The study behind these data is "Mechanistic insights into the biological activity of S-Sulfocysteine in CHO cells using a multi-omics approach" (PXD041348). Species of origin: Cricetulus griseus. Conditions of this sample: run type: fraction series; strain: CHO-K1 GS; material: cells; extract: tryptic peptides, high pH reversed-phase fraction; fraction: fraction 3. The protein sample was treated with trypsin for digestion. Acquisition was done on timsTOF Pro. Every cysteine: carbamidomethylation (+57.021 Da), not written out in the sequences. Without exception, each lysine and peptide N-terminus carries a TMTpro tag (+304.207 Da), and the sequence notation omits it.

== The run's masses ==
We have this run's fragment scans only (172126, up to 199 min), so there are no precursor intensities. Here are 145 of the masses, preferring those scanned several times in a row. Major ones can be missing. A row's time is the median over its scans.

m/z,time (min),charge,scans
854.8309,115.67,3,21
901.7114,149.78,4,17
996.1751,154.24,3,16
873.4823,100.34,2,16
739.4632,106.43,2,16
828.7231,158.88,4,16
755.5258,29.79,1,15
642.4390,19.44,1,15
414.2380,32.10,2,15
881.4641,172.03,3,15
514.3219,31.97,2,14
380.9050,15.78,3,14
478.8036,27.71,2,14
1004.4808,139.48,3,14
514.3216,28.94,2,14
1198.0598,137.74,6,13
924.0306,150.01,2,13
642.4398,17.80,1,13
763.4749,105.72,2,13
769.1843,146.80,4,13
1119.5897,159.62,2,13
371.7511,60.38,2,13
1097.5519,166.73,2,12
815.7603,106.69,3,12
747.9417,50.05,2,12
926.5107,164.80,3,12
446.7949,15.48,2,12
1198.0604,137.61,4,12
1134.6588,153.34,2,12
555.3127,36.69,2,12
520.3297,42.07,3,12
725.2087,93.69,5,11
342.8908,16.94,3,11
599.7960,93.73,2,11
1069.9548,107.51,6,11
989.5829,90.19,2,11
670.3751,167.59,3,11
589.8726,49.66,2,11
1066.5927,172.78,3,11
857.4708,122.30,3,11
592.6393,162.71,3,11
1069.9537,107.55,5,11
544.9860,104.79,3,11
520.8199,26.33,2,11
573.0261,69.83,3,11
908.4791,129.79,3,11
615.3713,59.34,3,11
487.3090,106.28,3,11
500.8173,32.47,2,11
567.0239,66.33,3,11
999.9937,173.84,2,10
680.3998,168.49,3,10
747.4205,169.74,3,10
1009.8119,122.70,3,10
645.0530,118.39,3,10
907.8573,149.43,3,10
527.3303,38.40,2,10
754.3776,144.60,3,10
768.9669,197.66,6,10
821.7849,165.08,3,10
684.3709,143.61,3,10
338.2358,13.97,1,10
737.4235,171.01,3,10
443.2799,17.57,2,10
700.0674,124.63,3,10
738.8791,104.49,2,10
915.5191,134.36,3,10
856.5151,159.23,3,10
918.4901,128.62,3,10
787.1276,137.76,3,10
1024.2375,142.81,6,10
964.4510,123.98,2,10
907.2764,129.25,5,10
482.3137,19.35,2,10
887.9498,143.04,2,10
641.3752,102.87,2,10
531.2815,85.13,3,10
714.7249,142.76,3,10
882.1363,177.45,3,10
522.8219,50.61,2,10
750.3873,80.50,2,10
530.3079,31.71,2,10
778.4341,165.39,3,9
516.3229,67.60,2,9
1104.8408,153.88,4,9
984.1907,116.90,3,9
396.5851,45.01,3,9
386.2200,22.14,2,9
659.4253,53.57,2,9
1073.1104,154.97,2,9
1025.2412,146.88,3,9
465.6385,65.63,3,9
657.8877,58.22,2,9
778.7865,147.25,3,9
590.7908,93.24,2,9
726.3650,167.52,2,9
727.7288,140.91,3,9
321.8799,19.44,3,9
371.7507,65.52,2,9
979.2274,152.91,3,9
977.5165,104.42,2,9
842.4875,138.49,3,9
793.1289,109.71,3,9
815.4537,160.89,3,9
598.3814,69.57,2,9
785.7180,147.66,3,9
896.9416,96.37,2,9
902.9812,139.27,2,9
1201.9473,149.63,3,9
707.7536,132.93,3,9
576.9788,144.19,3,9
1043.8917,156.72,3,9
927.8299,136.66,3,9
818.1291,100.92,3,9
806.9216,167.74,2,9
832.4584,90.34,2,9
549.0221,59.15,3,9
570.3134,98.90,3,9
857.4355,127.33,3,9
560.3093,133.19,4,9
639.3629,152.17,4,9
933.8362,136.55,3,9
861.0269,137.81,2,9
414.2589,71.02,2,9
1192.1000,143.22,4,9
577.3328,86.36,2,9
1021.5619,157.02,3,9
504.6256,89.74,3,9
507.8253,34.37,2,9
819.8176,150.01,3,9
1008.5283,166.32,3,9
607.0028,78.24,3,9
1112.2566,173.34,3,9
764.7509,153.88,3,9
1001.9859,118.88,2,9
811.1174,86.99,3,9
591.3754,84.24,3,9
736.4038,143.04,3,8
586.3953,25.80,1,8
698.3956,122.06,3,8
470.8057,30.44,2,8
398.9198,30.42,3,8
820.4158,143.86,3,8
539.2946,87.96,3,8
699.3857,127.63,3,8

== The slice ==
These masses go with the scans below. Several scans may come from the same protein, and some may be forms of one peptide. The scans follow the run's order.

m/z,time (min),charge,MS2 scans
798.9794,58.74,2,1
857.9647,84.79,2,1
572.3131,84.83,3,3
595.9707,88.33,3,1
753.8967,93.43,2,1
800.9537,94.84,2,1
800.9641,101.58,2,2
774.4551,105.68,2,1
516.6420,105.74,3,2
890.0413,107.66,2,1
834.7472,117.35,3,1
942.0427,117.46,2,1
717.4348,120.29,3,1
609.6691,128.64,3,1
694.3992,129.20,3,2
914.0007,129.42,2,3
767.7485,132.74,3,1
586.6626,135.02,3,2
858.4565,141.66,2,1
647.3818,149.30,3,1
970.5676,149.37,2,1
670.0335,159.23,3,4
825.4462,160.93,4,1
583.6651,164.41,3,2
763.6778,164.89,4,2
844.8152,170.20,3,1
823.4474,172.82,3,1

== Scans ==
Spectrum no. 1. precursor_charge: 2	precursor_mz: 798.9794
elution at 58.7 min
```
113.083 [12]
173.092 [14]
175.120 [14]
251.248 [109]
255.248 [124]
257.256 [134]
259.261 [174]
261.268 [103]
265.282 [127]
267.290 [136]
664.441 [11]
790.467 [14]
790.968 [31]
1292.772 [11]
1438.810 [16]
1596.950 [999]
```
Interpretation: no confident match

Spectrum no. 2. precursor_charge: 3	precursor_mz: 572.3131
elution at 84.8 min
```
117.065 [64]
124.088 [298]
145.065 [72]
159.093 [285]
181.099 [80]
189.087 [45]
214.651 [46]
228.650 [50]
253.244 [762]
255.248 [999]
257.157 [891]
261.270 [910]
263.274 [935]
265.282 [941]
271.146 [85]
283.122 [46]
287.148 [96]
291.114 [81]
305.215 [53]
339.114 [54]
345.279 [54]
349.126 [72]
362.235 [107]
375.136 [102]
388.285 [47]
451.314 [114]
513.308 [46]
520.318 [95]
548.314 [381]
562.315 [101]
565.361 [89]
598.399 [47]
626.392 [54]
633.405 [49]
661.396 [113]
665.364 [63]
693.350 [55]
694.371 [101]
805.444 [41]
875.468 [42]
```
Interpretation: GWISGSEENK
Confidence: 0.90
From: Myoferlin (Myof, A0A9J7JD84)
Fragment annotation:
159.093 imm W
305.215 tag ion
362.235 b1
451.314 y1
520.318 a2
548.314 b2
565.361 y2
633.405 a3
661.396 b3
805.444 b5

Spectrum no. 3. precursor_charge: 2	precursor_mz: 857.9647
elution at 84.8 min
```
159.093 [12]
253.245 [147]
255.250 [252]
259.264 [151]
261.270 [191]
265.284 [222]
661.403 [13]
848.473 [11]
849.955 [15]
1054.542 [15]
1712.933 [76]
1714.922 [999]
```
Interpretation: GWISGSEENK
Confidence: 0.60
From: Myoferlin (Myof, A0A9J7JD84), if the peptide is right
Fragment annotation:
159.093 imm W
661.403 b3
1054.542 y7
1714.922 p

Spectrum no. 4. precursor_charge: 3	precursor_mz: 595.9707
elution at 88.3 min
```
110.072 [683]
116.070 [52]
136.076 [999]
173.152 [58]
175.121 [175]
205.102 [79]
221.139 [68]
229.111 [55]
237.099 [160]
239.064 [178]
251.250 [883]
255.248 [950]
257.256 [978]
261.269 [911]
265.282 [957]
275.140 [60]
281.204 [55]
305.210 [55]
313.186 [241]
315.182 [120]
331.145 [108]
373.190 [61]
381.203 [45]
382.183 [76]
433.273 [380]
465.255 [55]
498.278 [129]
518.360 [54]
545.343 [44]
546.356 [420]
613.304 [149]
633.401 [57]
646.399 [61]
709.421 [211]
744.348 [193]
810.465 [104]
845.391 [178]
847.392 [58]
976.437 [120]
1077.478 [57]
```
Interpretation: QLYTMTMDVHSR
Confidence: 0.99
From: RNA cytidine acetyltransferase (Nat10, G3GYY4)
Fragment annotation:
110.072 imm H
136.076 imm Y
175.121 y1
381.203 y3-18
382.183 y3-17
433.273 b1
498.278 y4
518.360 a2
546.356 b2
613.304 y5
709.421 b3
744.348 y6
810.465 b4
845.391 y7
976.437 y8
1077.478 y9

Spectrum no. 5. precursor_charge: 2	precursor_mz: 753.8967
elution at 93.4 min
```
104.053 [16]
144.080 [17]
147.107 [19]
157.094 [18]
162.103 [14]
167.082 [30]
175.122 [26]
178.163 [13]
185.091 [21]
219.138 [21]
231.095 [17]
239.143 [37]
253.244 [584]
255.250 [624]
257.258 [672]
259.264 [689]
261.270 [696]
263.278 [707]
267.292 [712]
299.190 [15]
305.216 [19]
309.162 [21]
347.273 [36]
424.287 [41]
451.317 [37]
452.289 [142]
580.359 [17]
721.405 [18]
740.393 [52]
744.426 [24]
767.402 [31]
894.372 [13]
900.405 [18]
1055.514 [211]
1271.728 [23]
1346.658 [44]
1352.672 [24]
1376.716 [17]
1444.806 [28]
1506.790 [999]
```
Interpretation: FPSMCEK
Confidence: 0.90
From: Myoferlin (Myof, A0A9J7JD84)
Fragment annotation:
104.053 imm M
424.287 a1
451.317 y1
580.359 y2
740.393 y3
767.402 b4
1055.514 y6
1506.790 p

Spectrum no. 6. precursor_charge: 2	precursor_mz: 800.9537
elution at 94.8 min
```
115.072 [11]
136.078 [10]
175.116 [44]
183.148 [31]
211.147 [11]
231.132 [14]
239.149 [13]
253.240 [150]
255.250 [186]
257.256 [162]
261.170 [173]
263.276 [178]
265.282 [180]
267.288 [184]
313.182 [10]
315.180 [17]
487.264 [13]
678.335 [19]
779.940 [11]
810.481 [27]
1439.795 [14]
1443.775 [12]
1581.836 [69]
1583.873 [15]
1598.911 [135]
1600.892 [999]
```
Interpretation: DGSNLPILPSQR
Confidence: 0.90
From: Myoferlin (Myof, A0A9J7JD84)
Fragment annotation:
175.116 y1
487.264 y4
678.335 b4
810.481 y7
1600.892 p

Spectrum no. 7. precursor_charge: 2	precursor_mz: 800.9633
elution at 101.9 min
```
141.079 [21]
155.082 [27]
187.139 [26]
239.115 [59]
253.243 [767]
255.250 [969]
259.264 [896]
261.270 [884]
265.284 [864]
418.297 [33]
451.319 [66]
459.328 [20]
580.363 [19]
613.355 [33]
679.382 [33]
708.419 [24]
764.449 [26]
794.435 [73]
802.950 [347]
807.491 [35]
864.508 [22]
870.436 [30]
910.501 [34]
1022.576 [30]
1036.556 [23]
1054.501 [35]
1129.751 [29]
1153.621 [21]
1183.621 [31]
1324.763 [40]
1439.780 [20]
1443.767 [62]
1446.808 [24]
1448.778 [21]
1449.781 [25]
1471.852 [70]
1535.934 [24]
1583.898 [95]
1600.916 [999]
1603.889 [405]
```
Interpretation: LFNDVQEK
Confidence: 0.90
From: RNA cytidine acetyltransferase (Nat10, G3GYY4)
Fragment annotation:
418.297 b1
451.319 y1
580.363 y2
708.419 y3
794.435 b4
807.491 y4
1036.556 y6
1183.621 y7
1600.916 p

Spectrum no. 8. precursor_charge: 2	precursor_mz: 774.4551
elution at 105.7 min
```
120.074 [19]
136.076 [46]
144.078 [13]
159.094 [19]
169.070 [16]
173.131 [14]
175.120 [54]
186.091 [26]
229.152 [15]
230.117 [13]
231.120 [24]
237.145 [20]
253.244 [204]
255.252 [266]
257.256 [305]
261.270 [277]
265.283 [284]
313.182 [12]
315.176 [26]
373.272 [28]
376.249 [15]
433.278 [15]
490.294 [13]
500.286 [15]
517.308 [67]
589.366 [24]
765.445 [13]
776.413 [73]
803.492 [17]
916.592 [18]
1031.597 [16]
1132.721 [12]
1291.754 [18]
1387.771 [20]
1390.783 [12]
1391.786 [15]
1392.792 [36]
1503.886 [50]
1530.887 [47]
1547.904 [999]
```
Interpretation: ANVTILDTQIR
Confidence: 0.90
From: Myoferlin (Myof, A0A9J7JD84)
Fragment annotation:
175.120 y1
376.249 b1
490.294 b2
500.286 y4-17
517.308 y4
589.366 b3
765.445 p-18^2
803.492 b5
916.592 b6
1031.597 b7
1547.904 p

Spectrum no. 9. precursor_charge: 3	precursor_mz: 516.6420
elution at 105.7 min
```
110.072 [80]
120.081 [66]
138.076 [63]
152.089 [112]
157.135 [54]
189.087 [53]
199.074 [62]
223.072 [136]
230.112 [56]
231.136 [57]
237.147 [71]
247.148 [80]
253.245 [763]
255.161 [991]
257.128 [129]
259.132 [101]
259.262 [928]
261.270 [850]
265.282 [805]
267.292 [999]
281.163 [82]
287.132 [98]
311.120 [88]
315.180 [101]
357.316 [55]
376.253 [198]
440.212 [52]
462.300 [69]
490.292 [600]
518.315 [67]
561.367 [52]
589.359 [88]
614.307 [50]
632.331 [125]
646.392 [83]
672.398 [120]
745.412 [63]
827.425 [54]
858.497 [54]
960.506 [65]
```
Same neutral mass as scan 8, in a different charge state and at about the same time. Shared peaks include that scan's b1, b2 and b3.
Interpretation: ANVTILDTQIR
Confidence: 0.99
From: Myoferlin (Myof, A0A9J7JD84)
Fragment annotation:
376.253 b1
462.300 a2
490.292 b2
561.367 a3
589.359 b3
632.331 y5
672.398 b4-18
745.412 y6
858.497 y7

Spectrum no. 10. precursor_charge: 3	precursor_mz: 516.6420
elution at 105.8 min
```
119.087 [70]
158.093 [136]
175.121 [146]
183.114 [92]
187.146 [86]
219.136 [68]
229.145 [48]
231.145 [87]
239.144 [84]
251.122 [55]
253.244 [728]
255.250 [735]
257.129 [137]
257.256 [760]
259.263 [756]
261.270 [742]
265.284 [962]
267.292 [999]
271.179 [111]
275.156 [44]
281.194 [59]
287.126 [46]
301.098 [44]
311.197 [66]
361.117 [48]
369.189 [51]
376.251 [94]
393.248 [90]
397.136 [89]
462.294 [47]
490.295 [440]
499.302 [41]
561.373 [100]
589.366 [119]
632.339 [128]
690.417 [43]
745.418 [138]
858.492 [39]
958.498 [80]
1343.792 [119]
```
The same precursor as scan 9 and at about the same time. Recurring here: scan 9's b1, b2, b3, y5, y6 and y7.
Interpretation: ANVTILDTQIR
Confidence: 0.99
From: Myoferlin (Myof, A0A9J7JD84)
Fragment annotation:
158.093 y1-17
175.121 y1
271.179 y2-17
376.251 b1
462.294 a2
490.295 b2
499.302 y4-18
561.373 a3
589.366 b3
632.339 y5
690.417 b4
745.418 y6
858.492 y7

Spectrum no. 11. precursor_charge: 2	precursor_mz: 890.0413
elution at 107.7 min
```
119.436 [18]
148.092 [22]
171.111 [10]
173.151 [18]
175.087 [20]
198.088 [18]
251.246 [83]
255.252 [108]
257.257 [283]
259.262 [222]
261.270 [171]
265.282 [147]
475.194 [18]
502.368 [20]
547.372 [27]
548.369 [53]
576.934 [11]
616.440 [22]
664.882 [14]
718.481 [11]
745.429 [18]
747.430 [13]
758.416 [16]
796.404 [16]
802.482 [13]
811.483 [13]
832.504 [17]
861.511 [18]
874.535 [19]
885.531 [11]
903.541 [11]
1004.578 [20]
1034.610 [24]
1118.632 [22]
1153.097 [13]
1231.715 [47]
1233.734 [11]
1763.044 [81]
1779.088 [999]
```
Interpretation: VIVESATNIPK
Confidence: 0.90
From: Myoferlin (Myof, A0A9J7JD84)
Fragment annotation:
548.369 y2
832.504 b5
885.531 b6-18
903.541 b6
1034.610 y7
1118.632 b8
1231.715 b9

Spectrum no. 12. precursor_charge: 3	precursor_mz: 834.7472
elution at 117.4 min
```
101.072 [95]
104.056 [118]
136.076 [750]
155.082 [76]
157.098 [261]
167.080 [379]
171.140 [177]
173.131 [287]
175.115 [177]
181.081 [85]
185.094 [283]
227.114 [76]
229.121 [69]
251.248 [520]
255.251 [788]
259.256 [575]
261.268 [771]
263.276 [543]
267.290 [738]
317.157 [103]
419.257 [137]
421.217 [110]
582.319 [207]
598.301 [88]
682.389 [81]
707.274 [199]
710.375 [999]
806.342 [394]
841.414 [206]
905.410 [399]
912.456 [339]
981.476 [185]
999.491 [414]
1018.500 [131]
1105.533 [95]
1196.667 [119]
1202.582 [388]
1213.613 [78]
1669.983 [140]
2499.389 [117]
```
Interpretation: NYQMASITSPSLVVECGGER
Confidence: 0.99
From: Myoferlin (Myof, A0A9J7JD84)
Fragment annotation:
101.072 imm Q
136.076 imm Y
419.257 b1
582.319 b2
682.389 a3
707.274 y6
710.375 b3
806.342 y7
841.414 b4
905.410 y8
912.456 b5
981.476 b6-18
999.491 b6
1018.500 y9
1105.533 y10
1202.582 y11
1213.613 b8

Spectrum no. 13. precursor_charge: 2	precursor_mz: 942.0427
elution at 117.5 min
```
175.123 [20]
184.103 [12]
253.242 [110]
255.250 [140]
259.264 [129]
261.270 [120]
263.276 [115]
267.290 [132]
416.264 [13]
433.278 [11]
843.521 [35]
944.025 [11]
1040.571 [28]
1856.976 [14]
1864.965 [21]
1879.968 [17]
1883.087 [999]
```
Interpretation: QTPVLPPTITDQIR
Confidence: 0.60
From: General transcription factor IIH subunit 4 (H671_1g3175, A0A061IKW4), if the peptide is right
Fragment annotation:
416.264 y3
433.278 b1
843.521 b5
1040.571 y9
1883.087 p

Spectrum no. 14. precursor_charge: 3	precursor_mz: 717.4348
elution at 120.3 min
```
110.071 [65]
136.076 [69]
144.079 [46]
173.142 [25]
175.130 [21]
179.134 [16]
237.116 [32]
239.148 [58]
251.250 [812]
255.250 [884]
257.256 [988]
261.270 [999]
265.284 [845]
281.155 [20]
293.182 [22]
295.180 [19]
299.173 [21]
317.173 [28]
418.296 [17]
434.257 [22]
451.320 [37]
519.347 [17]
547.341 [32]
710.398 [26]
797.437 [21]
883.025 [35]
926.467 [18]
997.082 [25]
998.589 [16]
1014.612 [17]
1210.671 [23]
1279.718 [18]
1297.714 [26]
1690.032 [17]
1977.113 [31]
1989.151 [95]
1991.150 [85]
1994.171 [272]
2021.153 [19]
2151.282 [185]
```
Interpretation: ELYSEILDKK
Confidence: 0.90
From: Large ribosomal subunit protein bL28m (Mrpl28, G3HBS6)
Fragment annotation:
136.076 imm Y
434.257 b1
451.320 y1
519.347 a2
547.341 b2
710.398 b3
797.437 b4

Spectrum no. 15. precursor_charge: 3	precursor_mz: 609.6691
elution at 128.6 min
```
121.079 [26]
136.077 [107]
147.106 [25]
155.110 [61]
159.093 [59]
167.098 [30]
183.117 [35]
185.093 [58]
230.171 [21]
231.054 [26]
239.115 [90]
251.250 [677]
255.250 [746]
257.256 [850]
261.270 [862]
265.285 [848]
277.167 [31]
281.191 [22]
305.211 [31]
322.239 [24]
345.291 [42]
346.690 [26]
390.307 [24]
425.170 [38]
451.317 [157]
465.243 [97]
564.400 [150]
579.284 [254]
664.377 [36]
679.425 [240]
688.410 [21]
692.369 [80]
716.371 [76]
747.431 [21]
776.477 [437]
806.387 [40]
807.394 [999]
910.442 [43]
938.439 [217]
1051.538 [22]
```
Interpretation: CNLDMIPDLK
Confidence: 0.99
From: Myoferlin (Myof, A0A9J7JD84)
Fragment annotation:
305.211 tag ion
451.317 y1
465.243 b1
564.400 y2
579.284 b2
664.377 a3
679.425 y3
692.369 b3
776.477 y4
807.394 b4
910.442 a5
938.439 b5

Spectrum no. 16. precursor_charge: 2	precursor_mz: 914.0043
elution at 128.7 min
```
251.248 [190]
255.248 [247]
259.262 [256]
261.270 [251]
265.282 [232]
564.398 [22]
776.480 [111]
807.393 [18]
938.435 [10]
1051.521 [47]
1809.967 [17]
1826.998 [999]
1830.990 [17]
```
Same neutral mass as scan 15, at another charge and at about the same time. Shared peaks include scan 15's b4, b5, y2 and y4.
Interpretation: CNLDMIPDLK
Confidence: 0.90
From: Myoferlin (Myof, A0A9J7JD84)
Fragment annotation:
564.398 y2
776.480 y4
807.393 b4
938.435 b5
1051.521 b6
1826.998 p

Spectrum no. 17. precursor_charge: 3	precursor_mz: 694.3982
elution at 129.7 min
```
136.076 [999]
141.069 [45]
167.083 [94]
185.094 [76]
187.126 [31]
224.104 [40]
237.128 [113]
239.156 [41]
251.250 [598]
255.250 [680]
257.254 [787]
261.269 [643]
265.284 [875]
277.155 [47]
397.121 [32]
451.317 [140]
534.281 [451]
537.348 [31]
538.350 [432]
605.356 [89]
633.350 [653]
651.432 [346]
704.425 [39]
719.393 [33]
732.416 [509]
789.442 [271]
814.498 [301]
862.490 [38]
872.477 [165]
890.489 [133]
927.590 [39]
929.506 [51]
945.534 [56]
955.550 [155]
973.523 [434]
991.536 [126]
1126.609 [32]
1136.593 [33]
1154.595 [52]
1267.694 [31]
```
Interpretation: NDVVGTTYLYLSK
Confidence: 0.99
From: Myoferlin (Myof, A0A9J7JD84)
Fragment annotation:
136.076 imm Y
277.155 int. YL
451.317 y1
534.281 b2
538.350 y2
605.356 a3
633.350 b3
651.432 y3
704.425 a4
732.416 b4
789.442 b5
814.498 y4
862.490 a6
872.477 b6-18
890.489 b6
927.590 y5
973.523 b7-18
991.536 b7
1126.609 a8
1136.593 b8-18
1154.595 b8
1267.694 b9

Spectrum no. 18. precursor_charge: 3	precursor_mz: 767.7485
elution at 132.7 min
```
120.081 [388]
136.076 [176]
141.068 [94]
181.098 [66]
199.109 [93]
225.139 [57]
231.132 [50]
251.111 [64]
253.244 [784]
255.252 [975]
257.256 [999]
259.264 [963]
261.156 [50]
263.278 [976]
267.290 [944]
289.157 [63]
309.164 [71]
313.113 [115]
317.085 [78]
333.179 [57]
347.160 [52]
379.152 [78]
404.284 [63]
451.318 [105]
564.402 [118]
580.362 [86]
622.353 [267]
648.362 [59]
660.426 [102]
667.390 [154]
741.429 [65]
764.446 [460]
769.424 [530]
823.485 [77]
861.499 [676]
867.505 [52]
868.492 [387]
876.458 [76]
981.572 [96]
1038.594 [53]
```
Interpretation: VSMFVLGTGDEPPSEK
Confidence: 0.99
From: Myoferlin (Myof, A0A9J7JD84)
Fragment annotation:
120.081 imm F
404.284 b1
451.318 y1
580.362 y2
622.353 b3
667.390 y3
741.429 a4
764.446 y4
769.424 b4
861.499 y5
868.492 b5
981.572 b6
1038.594 b7

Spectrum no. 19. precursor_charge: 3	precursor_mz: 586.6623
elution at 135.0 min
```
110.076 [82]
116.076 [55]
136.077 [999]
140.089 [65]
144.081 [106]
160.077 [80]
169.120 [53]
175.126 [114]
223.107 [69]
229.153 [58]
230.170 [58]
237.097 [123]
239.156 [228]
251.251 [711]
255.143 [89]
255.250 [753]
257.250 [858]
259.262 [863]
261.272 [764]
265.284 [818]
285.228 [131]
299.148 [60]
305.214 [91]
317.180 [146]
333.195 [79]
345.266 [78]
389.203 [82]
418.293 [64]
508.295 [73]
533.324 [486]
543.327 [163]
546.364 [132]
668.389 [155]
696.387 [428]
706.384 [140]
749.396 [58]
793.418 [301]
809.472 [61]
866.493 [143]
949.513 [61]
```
Interpretation: LDYLGVSYGLTPR
Confidence: 0.99
From: RNA cytidine acetyltransferase (Nat10, G3GYY4)
Fragment annotation:
136.077 imm Y
255.143 y2-17
305.214 tag ion
418.293 b1
533.324 b2
543.327 y5
668.389 a3
696.387 b3
706.384 y6
793.418 y7
809.472 b4
866.493 b5
949.513 y9

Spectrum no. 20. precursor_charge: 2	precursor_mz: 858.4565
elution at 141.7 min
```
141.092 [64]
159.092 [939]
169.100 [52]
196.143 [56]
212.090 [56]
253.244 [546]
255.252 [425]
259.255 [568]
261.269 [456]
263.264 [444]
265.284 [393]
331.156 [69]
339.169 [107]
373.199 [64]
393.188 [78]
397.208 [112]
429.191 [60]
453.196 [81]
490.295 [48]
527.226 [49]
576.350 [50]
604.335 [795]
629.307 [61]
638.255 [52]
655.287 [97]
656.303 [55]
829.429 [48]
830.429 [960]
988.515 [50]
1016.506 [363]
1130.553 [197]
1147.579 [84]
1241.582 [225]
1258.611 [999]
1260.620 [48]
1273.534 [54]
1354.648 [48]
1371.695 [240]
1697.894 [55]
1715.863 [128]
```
Interpretation: NANPEWNQIVNL
Confidence: 0.99
From: Myoferlin (Myof, A0A9J7JD84)
Fragment annotation:
159.092 imm W
490.295 b2
527.226 int. NPEW
604.335 b3
655.287 int. PEWNQ
830.429 b5
988.515 a6
1016.506 b6
1130.553 b7
1241.582 b8-17
1258.611 b8
1371.695 b9

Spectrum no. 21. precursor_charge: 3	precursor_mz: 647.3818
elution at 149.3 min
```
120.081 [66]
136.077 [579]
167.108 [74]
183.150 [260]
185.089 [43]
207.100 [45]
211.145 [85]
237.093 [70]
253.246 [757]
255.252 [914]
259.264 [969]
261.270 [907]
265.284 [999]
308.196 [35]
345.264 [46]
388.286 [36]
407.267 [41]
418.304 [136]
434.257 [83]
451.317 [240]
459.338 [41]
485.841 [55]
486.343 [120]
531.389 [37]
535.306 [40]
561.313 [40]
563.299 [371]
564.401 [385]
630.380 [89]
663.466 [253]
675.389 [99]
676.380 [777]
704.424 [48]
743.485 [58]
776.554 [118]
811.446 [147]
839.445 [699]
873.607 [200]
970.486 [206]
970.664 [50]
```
Interpretation: EELYMPPLVIK
Confidence: 0.99
From: Myoferlin (Myof, A0A9J7JD84)
Fragment annotation:
136.077 imm Y
308.196 int. PPL
407.267 int. PPLV
434.257 b1
451.317 y1
485.841 y6^2
535.306 a2
563.299 b2
564.401 y2
663.466 y3
676.380 b3
776.554 y4
811.446 a4
839.445 b4
873.607 y5
970.486 b5
970.664 y6

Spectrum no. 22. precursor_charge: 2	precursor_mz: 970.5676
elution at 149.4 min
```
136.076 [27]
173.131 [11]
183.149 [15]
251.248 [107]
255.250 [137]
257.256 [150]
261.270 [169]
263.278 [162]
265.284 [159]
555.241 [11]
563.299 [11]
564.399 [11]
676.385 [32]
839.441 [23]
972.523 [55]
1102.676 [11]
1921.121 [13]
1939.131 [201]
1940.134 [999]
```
Same neutral mass as scan 21, in a different charge state and at about the same time. Shared peaks include that scan's b2, b3, b4 and y2.
Interpretation: EELYMPPLVIK
Confidence: 0.90
From: Myoferlin (Myof, A0A9J7JD84)
Fragment annotation:
136.076 imm Y
563.299 b2
564.399 y2
676.385 b3
839.441 b4
1940.134 p

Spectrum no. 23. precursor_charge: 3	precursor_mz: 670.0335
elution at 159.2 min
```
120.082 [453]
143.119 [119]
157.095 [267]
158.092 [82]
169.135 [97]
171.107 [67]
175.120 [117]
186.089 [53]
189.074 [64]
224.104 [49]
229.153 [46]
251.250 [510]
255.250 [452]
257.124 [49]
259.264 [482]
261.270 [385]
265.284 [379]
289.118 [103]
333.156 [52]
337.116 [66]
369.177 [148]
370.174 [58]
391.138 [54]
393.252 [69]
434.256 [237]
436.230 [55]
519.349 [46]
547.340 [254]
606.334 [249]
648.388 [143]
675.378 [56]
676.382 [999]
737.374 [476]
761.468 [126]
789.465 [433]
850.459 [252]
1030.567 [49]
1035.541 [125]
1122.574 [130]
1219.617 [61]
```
Interpretation: EIELPSGQLMGLFNR
Confidence: 0.99
From: RNA cytidine acetyltransferase (Nat10, G3GYY4)
Fragment annotation:
120.082 imm F
158.092 y1-17
175.120 y1
370.174 int. PSGQ
434.256 b1
436.230 y3
519.349 a2
547.340 b2
606.334 y5
648.388 a3
676.382 b3
737.374 y6
761.468 a4
789.465 b4
850.459 y7
1030.567 b7
1035.541 y9
1122.574 y10
1219.617 y11

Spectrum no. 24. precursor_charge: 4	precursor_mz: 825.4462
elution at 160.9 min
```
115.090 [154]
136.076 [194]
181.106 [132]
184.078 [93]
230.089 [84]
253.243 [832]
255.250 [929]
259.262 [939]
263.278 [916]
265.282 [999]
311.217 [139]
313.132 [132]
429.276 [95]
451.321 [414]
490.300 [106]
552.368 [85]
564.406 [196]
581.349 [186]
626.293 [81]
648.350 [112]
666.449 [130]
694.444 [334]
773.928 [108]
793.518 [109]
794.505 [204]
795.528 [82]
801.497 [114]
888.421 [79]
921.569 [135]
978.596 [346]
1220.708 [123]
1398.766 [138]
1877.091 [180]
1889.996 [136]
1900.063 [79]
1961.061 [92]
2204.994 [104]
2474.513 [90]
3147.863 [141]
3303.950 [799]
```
Interpretation: IYIVQGLELQPQDNNGLCDPYIK
Confidence: 0.90
From: Myoferlin (Myof, A0A9J7JD84)
Fragment annotation:
136.076 imm Y
451.321 y1
564.406 y2
666.449 a3
694.444 b3
793.518 b4
921.569 b5
978.596 b6
1220.708 b8

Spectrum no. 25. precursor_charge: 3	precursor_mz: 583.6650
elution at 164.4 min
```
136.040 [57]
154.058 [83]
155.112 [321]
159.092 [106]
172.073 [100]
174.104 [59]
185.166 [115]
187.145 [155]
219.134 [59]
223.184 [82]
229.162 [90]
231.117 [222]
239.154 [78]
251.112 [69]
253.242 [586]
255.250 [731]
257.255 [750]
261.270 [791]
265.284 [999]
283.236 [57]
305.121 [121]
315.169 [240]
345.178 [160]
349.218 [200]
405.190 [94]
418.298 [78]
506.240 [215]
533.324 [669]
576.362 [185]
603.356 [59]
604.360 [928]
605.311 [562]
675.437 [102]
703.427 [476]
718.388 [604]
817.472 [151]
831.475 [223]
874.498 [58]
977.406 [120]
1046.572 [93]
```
Interpretation: LDAVNTLLVMAER
Confidence: 0.99
From: Myoferlin (Myof, A0A9J7JD84)
Fragment annotation:
418.298 b1
506.240 y4
533.324 b2
576.362 a3
604.360 b3
605.311 y5
675.437 a4
703.427 b4
718.388 y6
817.472 b5
831.475 y7
1046.572 y9

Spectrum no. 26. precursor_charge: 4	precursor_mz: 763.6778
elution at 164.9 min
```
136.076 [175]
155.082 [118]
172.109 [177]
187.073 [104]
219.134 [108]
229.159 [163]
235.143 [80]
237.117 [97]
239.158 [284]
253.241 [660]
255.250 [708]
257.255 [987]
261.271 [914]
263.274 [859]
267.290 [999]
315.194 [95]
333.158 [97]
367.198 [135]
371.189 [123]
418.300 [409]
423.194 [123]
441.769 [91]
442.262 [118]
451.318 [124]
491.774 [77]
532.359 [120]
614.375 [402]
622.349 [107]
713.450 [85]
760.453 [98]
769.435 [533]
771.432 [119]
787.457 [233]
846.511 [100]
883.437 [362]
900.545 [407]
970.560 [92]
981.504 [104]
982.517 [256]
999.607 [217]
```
Interpretation: LPQGSLVPYLPNAVEQAGEAVYK
Confidence: 0.90
From: FAD synthase (A0A8C2MX04)
Fragment annotation:
136.076 imm Y
418.300 b1
451.318 y1
614.375 y2
713.450 y3
787.457 b5
900.545 b6
970.560 y6
999.607 b7

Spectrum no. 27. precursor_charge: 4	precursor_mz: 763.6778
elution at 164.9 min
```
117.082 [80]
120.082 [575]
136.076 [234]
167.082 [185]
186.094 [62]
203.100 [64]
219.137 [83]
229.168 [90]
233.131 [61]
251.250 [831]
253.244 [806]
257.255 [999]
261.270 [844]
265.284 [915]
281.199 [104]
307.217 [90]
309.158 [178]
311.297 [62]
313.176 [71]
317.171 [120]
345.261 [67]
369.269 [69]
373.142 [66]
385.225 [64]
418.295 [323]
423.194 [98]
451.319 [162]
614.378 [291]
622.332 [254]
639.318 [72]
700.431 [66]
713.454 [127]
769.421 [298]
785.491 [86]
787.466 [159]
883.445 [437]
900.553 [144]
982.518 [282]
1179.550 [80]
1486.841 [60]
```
The same precursor as scan 26 and at about the same time. The peaks in common include that scan's b1, b5, b6, y1, y2 and y3.
Interpretation: LPQGSLVPYLPNAVEQAGEAVYK
Confidence: 0.90
From: FAD synthase (A0A8C2MX04)
Fragment annotation:
136.076 imm Y
418.295 b1
451.319 y1
614.378 y2
700.431 b4
713.454 y3
787.466 b5
900.553 b6

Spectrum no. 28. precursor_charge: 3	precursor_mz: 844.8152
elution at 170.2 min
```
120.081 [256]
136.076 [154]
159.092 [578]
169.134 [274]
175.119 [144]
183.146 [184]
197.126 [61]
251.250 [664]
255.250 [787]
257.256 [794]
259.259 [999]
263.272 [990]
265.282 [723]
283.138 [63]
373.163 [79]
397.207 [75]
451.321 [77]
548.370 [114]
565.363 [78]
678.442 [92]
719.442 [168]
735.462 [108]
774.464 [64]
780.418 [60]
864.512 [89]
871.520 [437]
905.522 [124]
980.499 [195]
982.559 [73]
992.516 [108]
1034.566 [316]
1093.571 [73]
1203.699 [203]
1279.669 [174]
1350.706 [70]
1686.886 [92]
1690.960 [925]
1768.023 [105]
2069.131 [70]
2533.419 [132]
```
Interpretation: LMLGWEPVVPLEEGLNK
Confidence: 0.99
From: UDP-glucuronic acid decarboxylase 1 (Uxs1, A0A9J7J3K9)
Fragment annotation:
159.092 imm W
451.321 y1
565.363 y2
678.442 y3
719.442 b4
735.462 y4
864.512 y5
905.522 b5
1034.566 b6
1203.699 y8

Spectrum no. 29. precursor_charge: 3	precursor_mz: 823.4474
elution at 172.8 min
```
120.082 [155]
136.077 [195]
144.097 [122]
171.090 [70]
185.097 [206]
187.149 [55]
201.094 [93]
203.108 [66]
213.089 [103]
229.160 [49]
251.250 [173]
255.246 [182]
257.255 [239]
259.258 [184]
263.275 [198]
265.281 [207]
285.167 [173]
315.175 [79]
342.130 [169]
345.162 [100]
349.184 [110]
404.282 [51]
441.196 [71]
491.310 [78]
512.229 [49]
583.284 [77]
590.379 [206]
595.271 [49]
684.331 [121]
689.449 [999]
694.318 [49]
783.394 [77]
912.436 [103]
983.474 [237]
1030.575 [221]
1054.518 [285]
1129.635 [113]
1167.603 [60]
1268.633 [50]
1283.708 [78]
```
Interpretation: VSVVPDEVATIAAEVTSFSSR
Confidence: 0.99
From: FAD synthase (A0A8C2MX04)
Fragment annotation:
120.082 imm F
342.130 int. PDE
349.184 y3
404.282 b1
441.196 int. VPDE
491.310 b2
583.284 y5
590.379 b3
684.331 y6
689.449 b4
783.394 y7
912.436 y8
983.474 y9
1030.575 b7
1054.518 y10
1129.635 b8
1167.603 y11
1268.633 y12
1283.708 b10-18

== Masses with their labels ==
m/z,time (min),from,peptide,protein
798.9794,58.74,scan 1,unknown,-
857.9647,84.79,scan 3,GWISGSEENK (uncertain),"Myof, if the peptide is right"
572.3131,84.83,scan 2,GWISGSEENK,Myof
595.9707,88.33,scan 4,QLYTMTMDVHSR,Nat10
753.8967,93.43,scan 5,FPSMCEK,Myof
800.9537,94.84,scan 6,DGSNLPILPSQR,Myof
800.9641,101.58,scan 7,LFNDVQEK,Nat10
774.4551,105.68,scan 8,ANVTILDTQIR,Myof
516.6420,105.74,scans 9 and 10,ANVTILDTQIR,Myof
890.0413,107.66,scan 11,VIVESATNIPK,Myof
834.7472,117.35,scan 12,NYQMASITSPSLVVECGGER,Myof
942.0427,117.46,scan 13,QTPVLPPTITDQIR (uncertain),"General transcription factor IIH subunit 4 (A0A061IKW4), if the peptide is right"
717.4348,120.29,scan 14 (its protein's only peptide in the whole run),ELYSEILDKK,Mrpl28 (rests on one peptide)
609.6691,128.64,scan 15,CNLDMIPDLK,Myof
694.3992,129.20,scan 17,NDVVGTTYLYLSK,Myof
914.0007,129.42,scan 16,CNLDMIPDLK,Myof
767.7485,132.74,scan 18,VSMFVLGTGDEPPSEK,Myof
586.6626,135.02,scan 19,LDYLGVSYGLTPR,Nat10
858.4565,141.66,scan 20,NANPEWNQIVNL,Myof
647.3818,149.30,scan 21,EELYMPPLVIK,Myof
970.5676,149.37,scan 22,EELYMPPLVIK,Myof
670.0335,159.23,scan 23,EIELPSGQLMGLFNR,Nat10
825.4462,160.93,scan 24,IYIVQGLELQPQDNNGLCDPYIK,Myof
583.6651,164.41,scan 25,LDAVNTLLVMAER,Myof
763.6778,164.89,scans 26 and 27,LPQGSLVPYLPNAVEQAGEAVYK,FAD synthase (A0A8C2MX04)
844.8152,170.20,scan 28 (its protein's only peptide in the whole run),LMLGWEPVVPLEEGLNK,Uxs1 (rests on one peptide)
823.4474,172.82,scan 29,VSVVPDEVATIAAEVTSFSSR,FAD synthase (A0A8C2MX04)

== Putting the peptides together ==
- Scans 2, 5, 6, 8, 9, 10, 11, 12, 15, 16, 17, 18, 20, 21, 22, 24 and 25: 13 peptides of Myoferlin (Myof, A0A9J7JD84). These scans cover residues 4-14, 318-333, 416-427, 431-437, 451-463, 654-666, 713-723, 1275-1286, 1318-1337, 1366-1376, 1576-1598, 1838-1847 and 1938-1947 of its 2080 residues. Scan 3 may belong here too.
- Scans 4, 7, 19 and 23: 4 peptides of RNA cytidine acetyltransferase (Nat10, G3GYY4). These scans cover residues 159-170, 706-718, 883-897 and 905-912 of its 1025 residues.
- Scans 26, 27 and 29: 2 peptides of FAD synthase (A0A8C2MX04). These scans cover residues 52-72 and 249-271 of its 509 residues.